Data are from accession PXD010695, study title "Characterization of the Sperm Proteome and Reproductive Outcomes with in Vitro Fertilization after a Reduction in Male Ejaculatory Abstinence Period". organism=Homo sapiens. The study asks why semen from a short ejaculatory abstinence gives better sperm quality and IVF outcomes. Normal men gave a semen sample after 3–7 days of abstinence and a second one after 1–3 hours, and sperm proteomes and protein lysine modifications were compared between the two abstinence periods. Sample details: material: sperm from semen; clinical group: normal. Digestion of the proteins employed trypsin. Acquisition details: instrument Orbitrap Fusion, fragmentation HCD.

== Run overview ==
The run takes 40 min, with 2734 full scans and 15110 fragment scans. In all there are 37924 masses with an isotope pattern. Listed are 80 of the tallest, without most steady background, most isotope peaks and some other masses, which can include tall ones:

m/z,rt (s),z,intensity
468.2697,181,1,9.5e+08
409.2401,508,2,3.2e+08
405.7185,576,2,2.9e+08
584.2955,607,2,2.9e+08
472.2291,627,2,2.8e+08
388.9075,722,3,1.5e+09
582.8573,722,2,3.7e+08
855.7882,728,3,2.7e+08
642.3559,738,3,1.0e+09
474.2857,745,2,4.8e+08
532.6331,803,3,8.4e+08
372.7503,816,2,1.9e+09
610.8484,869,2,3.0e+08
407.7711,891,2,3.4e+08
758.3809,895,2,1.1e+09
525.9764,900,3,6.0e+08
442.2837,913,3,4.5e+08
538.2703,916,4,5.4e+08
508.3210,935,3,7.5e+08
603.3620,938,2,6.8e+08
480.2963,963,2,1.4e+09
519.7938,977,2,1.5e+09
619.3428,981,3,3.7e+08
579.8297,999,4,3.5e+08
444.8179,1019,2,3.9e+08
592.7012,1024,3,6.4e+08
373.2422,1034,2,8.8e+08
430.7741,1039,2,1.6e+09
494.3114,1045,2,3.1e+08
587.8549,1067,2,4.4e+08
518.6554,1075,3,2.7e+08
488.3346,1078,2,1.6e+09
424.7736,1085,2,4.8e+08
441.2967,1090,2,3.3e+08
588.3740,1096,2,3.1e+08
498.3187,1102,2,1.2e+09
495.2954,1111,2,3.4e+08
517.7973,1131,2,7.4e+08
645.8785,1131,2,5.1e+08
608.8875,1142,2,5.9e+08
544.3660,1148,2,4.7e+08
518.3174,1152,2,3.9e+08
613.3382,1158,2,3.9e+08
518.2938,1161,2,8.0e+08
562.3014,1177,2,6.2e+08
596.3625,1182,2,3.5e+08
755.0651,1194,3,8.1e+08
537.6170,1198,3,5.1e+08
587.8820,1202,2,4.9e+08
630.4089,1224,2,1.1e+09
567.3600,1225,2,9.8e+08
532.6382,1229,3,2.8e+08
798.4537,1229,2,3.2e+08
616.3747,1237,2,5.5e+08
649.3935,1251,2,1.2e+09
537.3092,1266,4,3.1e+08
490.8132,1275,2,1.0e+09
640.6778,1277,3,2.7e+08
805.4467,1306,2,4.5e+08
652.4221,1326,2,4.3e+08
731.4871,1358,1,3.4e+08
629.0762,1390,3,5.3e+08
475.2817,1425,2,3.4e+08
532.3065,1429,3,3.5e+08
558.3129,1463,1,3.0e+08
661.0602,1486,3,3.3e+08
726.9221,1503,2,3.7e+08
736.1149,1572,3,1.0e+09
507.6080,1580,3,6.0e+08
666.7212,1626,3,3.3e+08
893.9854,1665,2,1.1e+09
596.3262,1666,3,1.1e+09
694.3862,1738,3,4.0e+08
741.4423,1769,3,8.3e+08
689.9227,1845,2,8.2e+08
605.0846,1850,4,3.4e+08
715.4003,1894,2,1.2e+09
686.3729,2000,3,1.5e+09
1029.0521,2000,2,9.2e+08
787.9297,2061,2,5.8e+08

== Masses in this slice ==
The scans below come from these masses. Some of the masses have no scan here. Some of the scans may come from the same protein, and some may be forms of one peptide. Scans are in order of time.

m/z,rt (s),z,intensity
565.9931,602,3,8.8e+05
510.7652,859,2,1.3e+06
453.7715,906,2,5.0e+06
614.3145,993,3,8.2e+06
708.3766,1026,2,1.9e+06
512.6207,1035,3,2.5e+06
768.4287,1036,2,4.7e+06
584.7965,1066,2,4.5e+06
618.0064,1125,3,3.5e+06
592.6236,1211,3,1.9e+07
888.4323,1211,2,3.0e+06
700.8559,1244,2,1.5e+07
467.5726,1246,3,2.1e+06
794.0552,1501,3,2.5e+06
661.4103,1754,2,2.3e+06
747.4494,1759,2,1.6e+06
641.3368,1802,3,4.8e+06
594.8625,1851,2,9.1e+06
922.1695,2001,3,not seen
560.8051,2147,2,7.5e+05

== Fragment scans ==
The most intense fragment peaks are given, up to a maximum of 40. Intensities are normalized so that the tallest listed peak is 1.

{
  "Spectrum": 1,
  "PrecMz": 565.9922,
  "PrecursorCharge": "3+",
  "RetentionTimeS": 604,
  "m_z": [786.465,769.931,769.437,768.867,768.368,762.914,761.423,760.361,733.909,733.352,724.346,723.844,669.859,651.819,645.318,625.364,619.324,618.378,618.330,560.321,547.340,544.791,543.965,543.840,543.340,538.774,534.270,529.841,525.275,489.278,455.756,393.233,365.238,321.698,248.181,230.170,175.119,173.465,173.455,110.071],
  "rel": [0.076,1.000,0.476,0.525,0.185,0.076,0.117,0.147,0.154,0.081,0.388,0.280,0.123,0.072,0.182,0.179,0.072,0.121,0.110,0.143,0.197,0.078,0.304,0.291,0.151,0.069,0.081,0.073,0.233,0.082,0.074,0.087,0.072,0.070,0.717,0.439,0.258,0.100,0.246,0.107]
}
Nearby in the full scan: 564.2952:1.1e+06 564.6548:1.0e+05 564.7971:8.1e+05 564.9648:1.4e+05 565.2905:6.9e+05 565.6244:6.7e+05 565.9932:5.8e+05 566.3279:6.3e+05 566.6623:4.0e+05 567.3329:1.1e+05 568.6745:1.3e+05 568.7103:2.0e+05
Best match: (tmt)-GGAARPNGPAAGNK(tmt)
Posterior probability: 90%
Could also be: none found
Peak annotations: intact tag = 230.17, b(5)^2+ = 321.70, b(8)^2+ = 455.76, y(3) = 547.34, precursor-NH3^3+ = 560.32, y(4) = 618.38, b(5)-NH3 = 625.36, y(6)-NH3 = 769.44, y(6) = 786.47

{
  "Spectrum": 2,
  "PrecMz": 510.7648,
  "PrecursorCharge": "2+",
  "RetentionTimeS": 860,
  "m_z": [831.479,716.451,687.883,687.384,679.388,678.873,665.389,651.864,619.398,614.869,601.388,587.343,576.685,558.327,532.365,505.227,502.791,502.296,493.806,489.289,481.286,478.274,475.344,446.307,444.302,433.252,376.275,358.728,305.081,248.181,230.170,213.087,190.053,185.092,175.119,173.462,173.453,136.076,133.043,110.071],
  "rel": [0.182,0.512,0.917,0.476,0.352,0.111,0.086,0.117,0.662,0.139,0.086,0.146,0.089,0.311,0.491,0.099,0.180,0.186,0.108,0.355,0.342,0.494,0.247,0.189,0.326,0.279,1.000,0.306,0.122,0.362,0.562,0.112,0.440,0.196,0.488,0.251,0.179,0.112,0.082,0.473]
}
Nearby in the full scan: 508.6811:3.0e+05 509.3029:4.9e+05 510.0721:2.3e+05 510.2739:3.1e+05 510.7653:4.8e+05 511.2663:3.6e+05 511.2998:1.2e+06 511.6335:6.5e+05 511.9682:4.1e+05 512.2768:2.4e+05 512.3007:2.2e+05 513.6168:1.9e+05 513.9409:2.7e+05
Best match: (ac)-M(ox)DPSGVK(tmt)
Posterior probability: 99%
Could also be: none found
Peak annotations: b(1) = 190.05, intact tag = 230.17, b(2) = 305.08, y(5)^2+ = 358.73, y(1) = 376.28, y(2) = 475.34, y(3) = 532.37, y(4)-H2O = 601.39, y(4) = 619.40, y(5) = 716.45, y(6) = 831.48

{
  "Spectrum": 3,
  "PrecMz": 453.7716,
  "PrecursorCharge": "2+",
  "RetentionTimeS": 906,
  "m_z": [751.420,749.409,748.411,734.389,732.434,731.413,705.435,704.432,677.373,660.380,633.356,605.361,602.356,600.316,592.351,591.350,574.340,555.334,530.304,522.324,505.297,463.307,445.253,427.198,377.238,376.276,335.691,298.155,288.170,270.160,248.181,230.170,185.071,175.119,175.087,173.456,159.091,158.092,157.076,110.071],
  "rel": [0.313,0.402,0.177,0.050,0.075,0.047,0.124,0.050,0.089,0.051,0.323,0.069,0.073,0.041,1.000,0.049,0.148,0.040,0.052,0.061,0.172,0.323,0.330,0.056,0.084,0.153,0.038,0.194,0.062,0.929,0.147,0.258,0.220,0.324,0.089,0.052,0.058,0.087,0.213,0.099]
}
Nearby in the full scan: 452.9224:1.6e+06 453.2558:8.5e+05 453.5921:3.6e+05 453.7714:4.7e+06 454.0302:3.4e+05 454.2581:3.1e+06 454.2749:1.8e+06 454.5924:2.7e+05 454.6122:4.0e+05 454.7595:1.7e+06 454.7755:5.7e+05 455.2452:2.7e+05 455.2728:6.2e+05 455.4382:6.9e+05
Best match: (tmt)-FAGGGLR
Posterior probability: 90%
Could also be: none found
Peak annotations: y(1)-NH3 = 158.09, y(1) = 175.12, intact tag = 230.17, b(1) = 377.24, b(3) = 505.30, y(6) = 530.30

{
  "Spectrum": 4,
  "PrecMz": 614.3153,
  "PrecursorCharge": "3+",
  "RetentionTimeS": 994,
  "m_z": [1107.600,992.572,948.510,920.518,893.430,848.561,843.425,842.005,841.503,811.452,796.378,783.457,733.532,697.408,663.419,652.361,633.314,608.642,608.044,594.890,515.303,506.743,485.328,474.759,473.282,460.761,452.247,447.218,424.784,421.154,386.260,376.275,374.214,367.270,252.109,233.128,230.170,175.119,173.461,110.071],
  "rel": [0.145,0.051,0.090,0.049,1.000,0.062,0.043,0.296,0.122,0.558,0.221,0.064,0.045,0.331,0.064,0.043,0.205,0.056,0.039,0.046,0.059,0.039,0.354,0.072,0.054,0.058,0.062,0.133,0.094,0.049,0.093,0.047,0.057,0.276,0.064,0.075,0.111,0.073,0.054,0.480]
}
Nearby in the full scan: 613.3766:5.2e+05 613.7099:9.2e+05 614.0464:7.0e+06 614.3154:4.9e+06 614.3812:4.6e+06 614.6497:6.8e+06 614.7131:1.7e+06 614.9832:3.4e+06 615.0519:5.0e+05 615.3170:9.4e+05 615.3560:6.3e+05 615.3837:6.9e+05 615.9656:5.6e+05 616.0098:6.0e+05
Best match: (tmt)-GVVPDNHPYC(cam)VGAAR
Posterior probability: 99%
Could also be: none found
Peak annotations: imm. H = 110.07, y(1) = 175.12, intact tag = 230.17, int. NH = 252.11, y(4) = 374.21, b(2) = 386.26, int. PYC(cam) = 421.15, y(8)^2+ = 447.22, y(5) = 473.28, b(7)^2+ = 474.76, b(3) = 485.33, precursor-NH3^3+ = 608.64, y(6) = 633.31, b(5) = 697.41, a(6) = 783.46, y(7) = 796.38, b(6) = 811.45, y(8) = 893.43, a(7) = 920.52, b(7) = 948.51

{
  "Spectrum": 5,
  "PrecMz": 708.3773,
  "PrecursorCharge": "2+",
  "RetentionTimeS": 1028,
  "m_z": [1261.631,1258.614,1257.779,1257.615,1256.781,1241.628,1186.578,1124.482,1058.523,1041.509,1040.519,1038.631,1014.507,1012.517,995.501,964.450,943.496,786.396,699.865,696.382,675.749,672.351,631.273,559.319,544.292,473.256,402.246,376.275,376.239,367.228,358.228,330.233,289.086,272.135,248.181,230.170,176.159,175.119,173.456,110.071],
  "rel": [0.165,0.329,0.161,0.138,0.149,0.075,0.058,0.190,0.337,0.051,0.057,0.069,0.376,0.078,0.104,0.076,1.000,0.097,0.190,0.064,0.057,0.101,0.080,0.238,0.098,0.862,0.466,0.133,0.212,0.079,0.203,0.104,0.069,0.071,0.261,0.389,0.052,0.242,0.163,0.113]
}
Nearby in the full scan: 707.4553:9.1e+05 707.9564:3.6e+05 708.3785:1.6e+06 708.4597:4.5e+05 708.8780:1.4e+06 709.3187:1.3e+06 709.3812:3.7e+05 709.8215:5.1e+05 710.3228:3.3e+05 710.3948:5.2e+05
Best match: (tmt)-QN(deam)AQNLDLNR
Posterior probability: 99%
Could also be: none found
Peak annotations: y(1) = 175.12, intact tag = 230.17, y(2)-NH3 = 272.14, a(1) = 330.23, b(1) = 358.23, y(3) = 402.25, b(2) = 473.26, b(3) = 544.29, b(4) = 672.35, precursor-NH3^2+ = 699.87, b(5) = 786.40, y(8) = 943.50, b(7) = 1014.51, y(9)-H2O = 1040.52, y(9) = 1058.52, b(9) = 1241.63

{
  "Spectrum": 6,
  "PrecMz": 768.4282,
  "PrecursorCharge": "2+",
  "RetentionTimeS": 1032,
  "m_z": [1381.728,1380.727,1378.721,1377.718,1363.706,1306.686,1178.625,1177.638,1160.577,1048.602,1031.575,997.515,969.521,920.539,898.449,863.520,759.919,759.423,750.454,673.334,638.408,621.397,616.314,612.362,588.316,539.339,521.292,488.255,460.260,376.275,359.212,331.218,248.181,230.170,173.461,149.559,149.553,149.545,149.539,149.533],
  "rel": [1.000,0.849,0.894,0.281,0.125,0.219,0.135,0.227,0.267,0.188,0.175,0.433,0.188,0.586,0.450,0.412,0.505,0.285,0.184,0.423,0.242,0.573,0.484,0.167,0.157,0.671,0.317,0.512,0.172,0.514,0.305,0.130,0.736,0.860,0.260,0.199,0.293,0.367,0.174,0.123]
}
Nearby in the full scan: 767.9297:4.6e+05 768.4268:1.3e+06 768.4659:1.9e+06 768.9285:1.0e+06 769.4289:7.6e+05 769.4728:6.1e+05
Best match: (tmt)-EEQGPQVYK(tmt)
Posterior probability: 99%
Could also be: none found
Peak annotations: intact tag = 230.17, a(1) = 331.22, b(1) = 359.21, y(1) = 376.28, a(2) = 460.26, b(2) = 488.26, y(2) = 539.34, a(3) = 588.32, b(3) = 616.31, y(3) = 638.41, b(4) = 673.33, precursor-H2O^2+ = 759.42, precursor-NH3^2+ = 759.92, y(5) = 863.52, b(6) = 898.45, y(6) = 920.54, a(7) = 969.52, b(7) = 997.52, y(7)-NH3 = 1031.58, y(7) = 1048.60, b(8) = 1160.58, y(8) = 1177.64

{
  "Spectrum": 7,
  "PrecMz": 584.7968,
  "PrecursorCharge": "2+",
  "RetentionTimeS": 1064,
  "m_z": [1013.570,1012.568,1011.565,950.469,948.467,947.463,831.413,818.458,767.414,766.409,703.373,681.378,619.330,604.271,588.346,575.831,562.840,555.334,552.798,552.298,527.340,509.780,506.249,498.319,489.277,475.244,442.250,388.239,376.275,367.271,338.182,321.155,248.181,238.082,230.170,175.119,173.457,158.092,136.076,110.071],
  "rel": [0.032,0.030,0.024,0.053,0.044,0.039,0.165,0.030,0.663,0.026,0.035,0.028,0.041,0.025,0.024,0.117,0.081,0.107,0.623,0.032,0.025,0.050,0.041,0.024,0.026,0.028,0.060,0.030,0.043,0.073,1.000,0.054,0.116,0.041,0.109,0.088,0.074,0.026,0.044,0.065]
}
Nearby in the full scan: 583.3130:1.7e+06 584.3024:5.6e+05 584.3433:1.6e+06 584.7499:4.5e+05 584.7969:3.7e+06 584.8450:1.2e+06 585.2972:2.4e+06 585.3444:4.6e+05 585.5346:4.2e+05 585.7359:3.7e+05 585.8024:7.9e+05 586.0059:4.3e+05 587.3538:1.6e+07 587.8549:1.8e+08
Best match: (tmt)-M(ox)ELPDYR
Posterior probability: 99%
Could also be: none found
Peak annotations: imm. Y = 136.08, y(1)-NH3 = 158.09, y(1) = 175.12, intact tag = 230.17, y(2)-NH3 = 321.16, y(2) = 338.18, b(2)-CH4SO = 442.25, b(2) = 506.25, precursor-CH4SO^2+ = 552.80, b(3)-CH4SO = 555.33, b(3) = 619.33, b(5)-CH4SO = 767.41, b(5) = 831.41

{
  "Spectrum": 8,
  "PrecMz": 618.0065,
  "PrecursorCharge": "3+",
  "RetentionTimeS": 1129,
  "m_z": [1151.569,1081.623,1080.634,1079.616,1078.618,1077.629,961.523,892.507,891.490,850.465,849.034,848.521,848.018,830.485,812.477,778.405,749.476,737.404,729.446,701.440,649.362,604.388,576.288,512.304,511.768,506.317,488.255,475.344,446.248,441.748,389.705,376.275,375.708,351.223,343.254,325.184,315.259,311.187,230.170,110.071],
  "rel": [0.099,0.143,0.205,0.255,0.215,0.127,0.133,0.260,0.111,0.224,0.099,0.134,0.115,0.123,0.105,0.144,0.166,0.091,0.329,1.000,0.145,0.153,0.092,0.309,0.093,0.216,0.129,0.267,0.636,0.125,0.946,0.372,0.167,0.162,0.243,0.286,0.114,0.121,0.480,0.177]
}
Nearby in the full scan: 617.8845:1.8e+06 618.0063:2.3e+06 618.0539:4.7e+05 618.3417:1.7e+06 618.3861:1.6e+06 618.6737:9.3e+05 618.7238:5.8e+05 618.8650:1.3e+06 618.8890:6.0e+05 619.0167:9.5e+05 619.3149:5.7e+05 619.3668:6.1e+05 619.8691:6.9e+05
Best match: (tmt)-PGQHELMEPEVK(tmt)
Posterior probability: 99%
Could also be: none found
Peak annotations: imm. H = 110.07, intact tag = 230.17, b(4)^2+ = 325.18, y(4)^2+ = 351.22, y(1) = 376.28, b(5)^2+ = 389.71, b(6)^2+ = 446.25, y(2) = 475.34, b(7)^2+ = 511.77, b(3) = 512.30, b(8)^2+ = 576.29, y(3) = 604.39, b(4) = 649.36, y(4) = 701.44, b(5) = 778.41, y(5)-H2O = 812.48, y(5) = 830.49, b(6) = 891.49, y(6) = 961.52, b(8) = 1151.57

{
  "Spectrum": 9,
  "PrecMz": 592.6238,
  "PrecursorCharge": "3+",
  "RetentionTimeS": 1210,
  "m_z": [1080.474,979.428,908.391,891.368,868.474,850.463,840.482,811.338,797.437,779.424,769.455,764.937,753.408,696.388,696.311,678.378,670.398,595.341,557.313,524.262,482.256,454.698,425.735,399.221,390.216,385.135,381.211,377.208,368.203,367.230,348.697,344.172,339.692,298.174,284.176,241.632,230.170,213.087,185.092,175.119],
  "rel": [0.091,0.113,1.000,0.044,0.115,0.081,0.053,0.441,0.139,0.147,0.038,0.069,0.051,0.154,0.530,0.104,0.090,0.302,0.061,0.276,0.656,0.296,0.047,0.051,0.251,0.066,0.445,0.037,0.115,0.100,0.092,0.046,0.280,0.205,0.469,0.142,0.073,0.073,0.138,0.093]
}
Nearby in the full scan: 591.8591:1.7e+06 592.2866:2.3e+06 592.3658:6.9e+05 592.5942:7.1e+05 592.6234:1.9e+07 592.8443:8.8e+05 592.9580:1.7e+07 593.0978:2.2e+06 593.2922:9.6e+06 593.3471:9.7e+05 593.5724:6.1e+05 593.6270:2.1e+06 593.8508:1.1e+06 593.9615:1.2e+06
Best match: (tmt)-HDITTAPDGDYWR
Posterior probability: 99%
Could also be: none found
Peak annotations: y(1) = 175.12, int. PD-CO = 185.09, int. PD = 213.09, intact tag = 230.17, b(2)^2+ = 241.63, b(3)^2+ = 298.17, b(4)-H2O^2+ = 339.69, y(2)-NH3 = 344.17, b(4)^2+ = 348.70, b(1) = 367.23, int. PDGD = 385.14, b(5)-H2O^2+ = 390.22, b(5)^2+ = 399.22, b(6)-H2O^2+ = 425.74, y(7)^2+ = 454.70, b(2) = 482.26, y(3) = 524.26, b(3) = 595.34, b(4)-H2O = 678.38, y(5) = 696.31, b(4) = 696.39, b(5)-H2O = 779.42, b(5) = 797.44, y(6) = 811.34, a(6) = 840.48, b(6)-H2O = 850.46, b(6) = 868.47, y(7)-NH3 = 891.37, y(7) = 908.39, y(8) = 979.43, y(9) = 1080.47

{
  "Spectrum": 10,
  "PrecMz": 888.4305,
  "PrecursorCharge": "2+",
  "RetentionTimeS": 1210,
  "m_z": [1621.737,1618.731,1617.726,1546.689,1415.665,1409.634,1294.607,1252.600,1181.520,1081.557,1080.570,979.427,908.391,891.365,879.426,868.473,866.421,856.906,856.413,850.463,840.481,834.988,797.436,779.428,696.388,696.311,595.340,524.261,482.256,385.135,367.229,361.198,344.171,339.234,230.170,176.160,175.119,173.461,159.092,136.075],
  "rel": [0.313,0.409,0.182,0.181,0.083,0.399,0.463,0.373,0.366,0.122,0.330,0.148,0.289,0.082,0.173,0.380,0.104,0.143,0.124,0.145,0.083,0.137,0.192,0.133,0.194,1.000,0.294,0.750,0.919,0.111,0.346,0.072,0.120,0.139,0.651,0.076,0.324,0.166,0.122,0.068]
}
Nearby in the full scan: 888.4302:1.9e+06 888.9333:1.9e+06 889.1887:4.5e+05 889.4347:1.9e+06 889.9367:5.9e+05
The same neutral mass as scan 9, in a different charge state and at about the same time. The peaks in common include scan 9's b(4), b(5), b(6), y(1), y(3), y(5), y(7) and y(8).
Best match: (tmt)-HDITTAPDGDYWR
Posterior probability: 99%
Could also be: none found
Peak annotations: imm. Y = 136.08, imm. W = 159.09, y(1) = 175.12, intact tag = 230.17, a(1) = 339.23, y(2)-NH3 = 344.17, y(2) = 361.20, b(1) = 367.23, int. PDGD = 385.14, b(2) = 482.26, y(3) = 524.26, b(3) = 595.34, y(5) = 696.31, b(4) = 696.39, b(5)-H2O = 779.43, b(5) = 797.44, a(6) = 840.48, b(6)-H2O = 850.46, b(6) = 868.47, precursor-H2O^2+ = 879.43, y(7)-NH3 = 891.37, y(7) = 908.39, y(8) = 979.43, y(10) = 1181.52, b(10) = 1252.60, y(11) = 1294.61, y(12) = 1409.63, b(11) = 1415.67

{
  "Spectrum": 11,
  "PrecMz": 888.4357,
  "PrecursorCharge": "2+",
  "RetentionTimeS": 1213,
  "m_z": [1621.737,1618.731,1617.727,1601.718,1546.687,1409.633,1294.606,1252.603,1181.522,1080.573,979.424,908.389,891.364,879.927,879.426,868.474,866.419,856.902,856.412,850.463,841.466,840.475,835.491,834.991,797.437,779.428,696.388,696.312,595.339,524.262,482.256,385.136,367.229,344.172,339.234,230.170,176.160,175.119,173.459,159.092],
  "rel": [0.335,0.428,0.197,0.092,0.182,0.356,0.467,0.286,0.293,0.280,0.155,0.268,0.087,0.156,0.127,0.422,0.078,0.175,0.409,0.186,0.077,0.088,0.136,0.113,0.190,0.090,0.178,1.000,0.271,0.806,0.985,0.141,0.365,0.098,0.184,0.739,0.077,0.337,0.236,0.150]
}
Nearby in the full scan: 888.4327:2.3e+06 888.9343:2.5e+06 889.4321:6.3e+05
The same neutral mass as scan 9, in a different charge state and at about the same time. Recurring here: that scan's b(4), b(5), b(6), y(1), y(3), y(5), y(7) and y(8).
Best match: (tmt)-HDITTAPDGDYWR
Posterior probability: 99%
Could also be: none found
Peak annotations: imm. W = 159.09, y(1) = 175.12, intact tag = 230.17, a(1) = 339.23, y(2)-NH3 = 344.17, b(1) = 367.23, int. PDGD = 385.14, b(2) = 482.26, y(3) = 524.26, b(3) = 595.34, y(5) = 696.31, b(4) = 696.39, b(5)-H2O = 779.43, b(5) = 797.44, a(6) = 840.48, b(6)-H2O = 850.46, b(6) = 868.47, precursor-H2O^2+ = 879.43, precursor-H2O^2+ isotope = 879.93, y(7)-NH3 = 891.36, y(7) = 908.39, y(8) = 979.42, y(10) = 1181.52, b(10) = 1252.60, y(11) = 1294.61, y(12) = 1409.63

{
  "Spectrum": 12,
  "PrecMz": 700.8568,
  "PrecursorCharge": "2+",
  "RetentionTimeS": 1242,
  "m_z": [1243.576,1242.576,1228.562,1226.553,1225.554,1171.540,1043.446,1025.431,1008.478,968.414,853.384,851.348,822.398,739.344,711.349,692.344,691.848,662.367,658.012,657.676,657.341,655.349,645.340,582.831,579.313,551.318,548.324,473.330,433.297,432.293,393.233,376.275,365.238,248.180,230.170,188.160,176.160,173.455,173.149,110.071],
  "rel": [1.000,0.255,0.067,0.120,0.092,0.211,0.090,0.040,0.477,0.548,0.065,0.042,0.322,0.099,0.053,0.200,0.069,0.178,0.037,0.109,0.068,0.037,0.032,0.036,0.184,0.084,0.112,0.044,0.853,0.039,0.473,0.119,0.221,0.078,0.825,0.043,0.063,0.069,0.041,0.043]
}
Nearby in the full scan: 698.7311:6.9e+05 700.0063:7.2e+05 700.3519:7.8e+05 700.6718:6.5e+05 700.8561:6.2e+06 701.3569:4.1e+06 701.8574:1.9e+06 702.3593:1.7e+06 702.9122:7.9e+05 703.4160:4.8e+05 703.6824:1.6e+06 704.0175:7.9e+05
Best match: (tmt)-YWC(cam)NDGK(tmt)
Posterior probability: 99%
Could also be: none found
Peak annotations: intact tag = 230.17, a(1) = 365.24, y(1) = 376.28, b(1) = 393.23, y(2) = 433.30, y(3) = 548.32, a(2) = 551.32, b(2) = 579.31, y(4)-NH3 = 645.34, y(4) = 662.37, precursor-H2O^2+ = 691.85, precursor-NH3^2+ = 692.34, a(3) = 711.35, b(3) = 739.34, y(5) = 822.40, b(4) = 853.38, b(5) = 968.41, y(6) = 1008.48, b(6) = 1025.43

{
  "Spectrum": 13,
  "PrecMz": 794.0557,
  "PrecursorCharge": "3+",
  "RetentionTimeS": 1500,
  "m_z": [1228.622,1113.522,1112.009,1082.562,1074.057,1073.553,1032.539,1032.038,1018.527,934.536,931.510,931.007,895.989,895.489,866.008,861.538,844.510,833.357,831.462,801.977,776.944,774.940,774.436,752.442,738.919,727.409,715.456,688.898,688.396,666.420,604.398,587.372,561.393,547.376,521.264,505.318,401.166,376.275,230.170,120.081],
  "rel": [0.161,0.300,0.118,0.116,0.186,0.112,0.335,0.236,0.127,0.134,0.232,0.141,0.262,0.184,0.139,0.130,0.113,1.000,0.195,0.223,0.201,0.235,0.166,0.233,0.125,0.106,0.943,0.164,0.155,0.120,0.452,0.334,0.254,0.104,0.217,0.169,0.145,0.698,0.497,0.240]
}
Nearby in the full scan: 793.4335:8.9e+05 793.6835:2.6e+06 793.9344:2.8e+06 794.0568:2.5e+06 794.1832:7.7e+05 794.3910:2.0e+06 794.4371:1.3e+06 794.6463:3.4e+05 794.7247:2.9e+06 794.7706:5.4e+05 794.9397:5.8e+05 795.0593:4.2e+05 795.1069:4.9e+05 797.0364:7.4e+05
Best match: (tmt)-YFTREDEGC(cam)YDPLEK(tmt)
Posterior probability: 90%
Could also be: none found
Peak annotations: imm. F = 120.08, intact tag = 230.17, y(1) = 376.28, y(2) = 505.32, b(6)^2+ = 521.26, y(4) = 715.46, b(11)^2+ = 833.36

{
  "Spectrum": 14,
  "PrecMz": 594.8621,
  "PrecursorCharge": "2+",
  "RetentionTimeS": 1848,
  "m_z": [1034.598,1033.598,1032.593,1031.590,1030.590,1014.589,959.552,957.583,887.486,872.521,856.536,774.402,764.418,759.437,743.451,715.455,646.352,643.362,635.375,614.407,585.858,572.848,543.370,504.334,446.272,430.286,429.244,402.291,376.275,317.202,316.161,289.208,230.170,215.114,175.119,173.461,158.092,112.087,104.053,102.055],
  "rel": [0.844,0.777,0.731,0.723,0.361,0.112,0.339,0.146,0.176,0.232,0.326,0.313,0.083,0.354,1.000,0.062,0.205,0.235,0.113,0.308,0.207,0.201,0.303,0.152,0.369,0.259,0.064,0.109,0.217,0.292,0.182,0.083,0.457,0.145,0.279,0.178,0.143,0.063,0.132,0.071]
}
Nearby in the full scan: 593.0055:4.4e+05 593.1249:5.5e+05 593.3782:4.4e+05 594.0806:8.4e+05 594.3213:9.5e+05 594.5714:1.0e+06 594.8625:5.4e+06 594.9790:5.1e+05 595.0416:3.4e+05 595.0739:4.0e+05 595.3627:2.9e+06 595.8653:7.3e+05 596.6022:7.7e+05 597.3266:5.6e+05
Best match: (tmt)-SILAELTGR
Posterior probability: 99%
Could also be: none found
Peak annotations: imm. E = 102.06, imm. R-NH3 = 112.09, y(1)-NH3 = 158.09, y(1) = 175.12, y(2)-NH3 = 215.11, intact tag = 230.17, a(1) = 289.21, y(3)-NH3 = 316.16, b(1) = 317.20, a(2) = 402.29, y(4)-NH3 = 429.24, b(2) = 430.29, y(4) = 446.27, b(3) = 543.37, precursor-H2O^2+ = 585.86, b(4) = 614.41, y(6) = 646.35, a(5) = 715.46, b(5) = 743.45, y(7) = 759.44, b(6) = 856.54, y(8) = 872.52, b(7) = 957.58

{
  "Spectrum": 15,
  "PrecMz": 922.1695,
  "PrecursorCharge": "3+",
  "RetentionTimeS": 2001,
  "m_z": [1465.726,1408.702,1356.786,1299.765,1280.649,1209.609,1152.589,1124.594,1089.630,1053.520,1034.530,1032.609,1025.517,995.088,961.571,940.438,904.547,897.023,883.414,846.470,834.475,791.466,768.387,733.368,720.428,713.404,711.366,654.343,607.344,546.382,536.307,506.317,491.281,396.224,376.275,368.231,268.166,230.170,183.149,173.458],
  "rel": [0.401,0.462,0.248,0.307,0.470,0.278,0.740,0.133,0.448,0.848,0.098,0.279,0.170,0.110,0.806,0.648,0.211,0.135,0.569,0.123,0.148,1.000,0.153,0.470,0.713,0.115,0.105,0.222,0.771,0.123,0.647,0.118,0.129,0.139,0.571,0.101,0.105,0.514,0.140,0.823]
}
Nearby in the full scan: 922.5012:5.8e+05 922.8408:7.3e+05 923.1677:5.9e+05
Best match: (tmt)-NFYGGN(deam)GIVGAQGPLGAGIALAC(cam)K(tmt)
Posterior probability: 99%
Could also be: none found
Peak annotations: intact tag = 230.17, int. GPL = 268.17, y(1) = 376.28, int. QGPL = 396.22, b(2) = 491.28, y(2) = 536.31, y(3) = 607.34, b(3) = 654.34, b(4) = 711.37, y(4) = 720.43, b(5) = 768.39, y(5) = 791.47, b(6) = 883.41, y(6) = 904.55, b(7) = 940.44, y(7) = 961.57, y(8) = 1032.61, b(8) = 1053.52, y(9) = 1089.63, a(9) = 1124.59, b(9) = 1152.59, b(10) = 1209.61, b(11) = 1280.65, y(11) = 1299.77, y(12) = 1356.79, b(12) = 1408.70, b(13) = 1465.73

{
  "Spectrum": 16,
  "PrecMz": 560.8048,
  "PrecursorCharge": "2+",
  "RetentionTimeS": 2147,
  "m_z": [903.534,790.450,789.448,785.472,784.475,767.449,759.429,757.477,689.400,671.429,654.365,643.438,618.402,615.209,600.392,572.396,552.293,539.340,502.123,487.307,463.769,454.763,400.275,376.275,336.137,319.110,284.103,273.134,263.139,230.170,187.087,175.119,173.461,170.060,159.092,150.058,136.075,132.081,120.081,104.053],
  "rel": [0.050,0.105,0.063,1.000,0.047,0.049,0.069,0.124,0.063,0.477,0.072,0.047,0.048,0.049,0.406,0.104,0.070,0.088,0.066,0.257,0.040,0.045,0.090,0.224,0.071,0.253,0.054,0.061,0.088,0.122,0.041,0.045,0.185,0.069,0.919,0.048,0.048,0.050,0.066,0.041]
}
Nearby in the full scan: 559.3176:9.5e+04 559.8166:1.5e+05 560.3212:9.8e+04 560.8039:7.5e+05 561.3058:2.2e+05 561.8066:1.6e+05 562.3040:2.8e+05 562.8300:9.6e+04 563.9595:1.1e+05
Best match: (tmt)-GISLANWM
Posterior probability: 99%
Could also be: none found
Peak annotations: imm. M = 104.05, y(1) = 150.06, imm. W = 159.09, intact tag = 230.17, y(2) = 336.14, b(2) = 400.28, b(3) = 487.31, precursor-NH3^2+ = 552.29, a(4) = 572.40, b(4) = 600.39, a(5) = 643.44, b(5) = 671.43, a(6) = 757.48, b(6) = 785.47

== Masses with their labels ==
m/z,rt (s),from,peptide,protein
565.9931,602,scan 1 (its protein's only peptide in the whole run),(tmt)-GGAARPNGPAAGNK(tmt),RAB5C (rests on one peptide)
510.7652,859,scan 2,(ac)-M(ox)DPSGVK(tmt),SPTAN1
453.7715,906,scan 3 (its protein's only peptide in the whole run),(tmt)-FAGGGLR,SPACA6 (rests on one peptide)
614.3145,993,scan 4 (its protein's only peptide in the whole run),(tmt)-GVVPDNHPYC(cam)VGAAR,HACL1 (rests on one peptide)
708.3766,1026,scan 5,(tmt)-QN(deam)AQNLDLNR,CPZ
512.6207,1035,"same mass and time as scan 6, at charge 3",(tmt)-EEQGPQVYK(tmt),PSMA6
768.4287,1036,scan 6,(tmt)-EEQGPQVYK(tmt),PSMA6
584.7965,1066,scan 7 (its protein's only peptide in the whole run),(tmt)-M(ox)ELPDYR,NDUFB3 (rests on one peptide)
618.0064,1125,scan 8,(tmt)-PGQHELMEPEVK(tmt),CPZ
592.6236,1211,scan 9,(tmt)-HDITTAPDGDYWR,CPZ
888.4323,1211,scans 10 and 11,(tmt)-HDITTAPDGDYWR,CPZ
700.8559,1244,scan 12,(tmt)-YWC(cam)NDGK(tmt),LYZ
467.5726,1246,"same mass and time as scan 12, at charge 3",(tmt)-YWC(cam)NDGK(tmt),LYZ
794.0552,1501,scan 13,(tmt)-YFTREDEGC(cam)YDPLEK(tmt),CPZ
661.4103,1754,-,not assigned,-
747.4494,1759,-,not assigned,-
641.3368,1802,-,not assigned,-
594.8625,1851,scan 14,(tmt)-SILAELTGR,PDHA2
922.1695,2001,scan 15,(tmt)-NFYGGN(deam)GIVGAQGPLGAGIALAC(cam)K(tmt),PDHA2
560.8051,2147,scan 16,(tmt)-GISLANWM,LYZ

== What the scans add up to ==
- Scans 5, 8, 9, 10, 11 and 13: 4 peptides of Carboxypeptidase Z (CPZ, Q66K79). These scans cover residues 149-163, 231-242, 314-323 and 530-542 of its 652 residues.
- Scans 12 and 16: 2 peptides of Lysozyme C (LYZ, P61626). These scans cover residues 40-47 and 81-87 of its 148 residues.
- Scans 14 and 15: 2 peptides of Pyruvate dehydrogenase E1 component subunit alpha, testis-specific form, mitochondrial (PDHA2, P29803). These scans cover residues 131-139 and 157-180 of its 388 residues.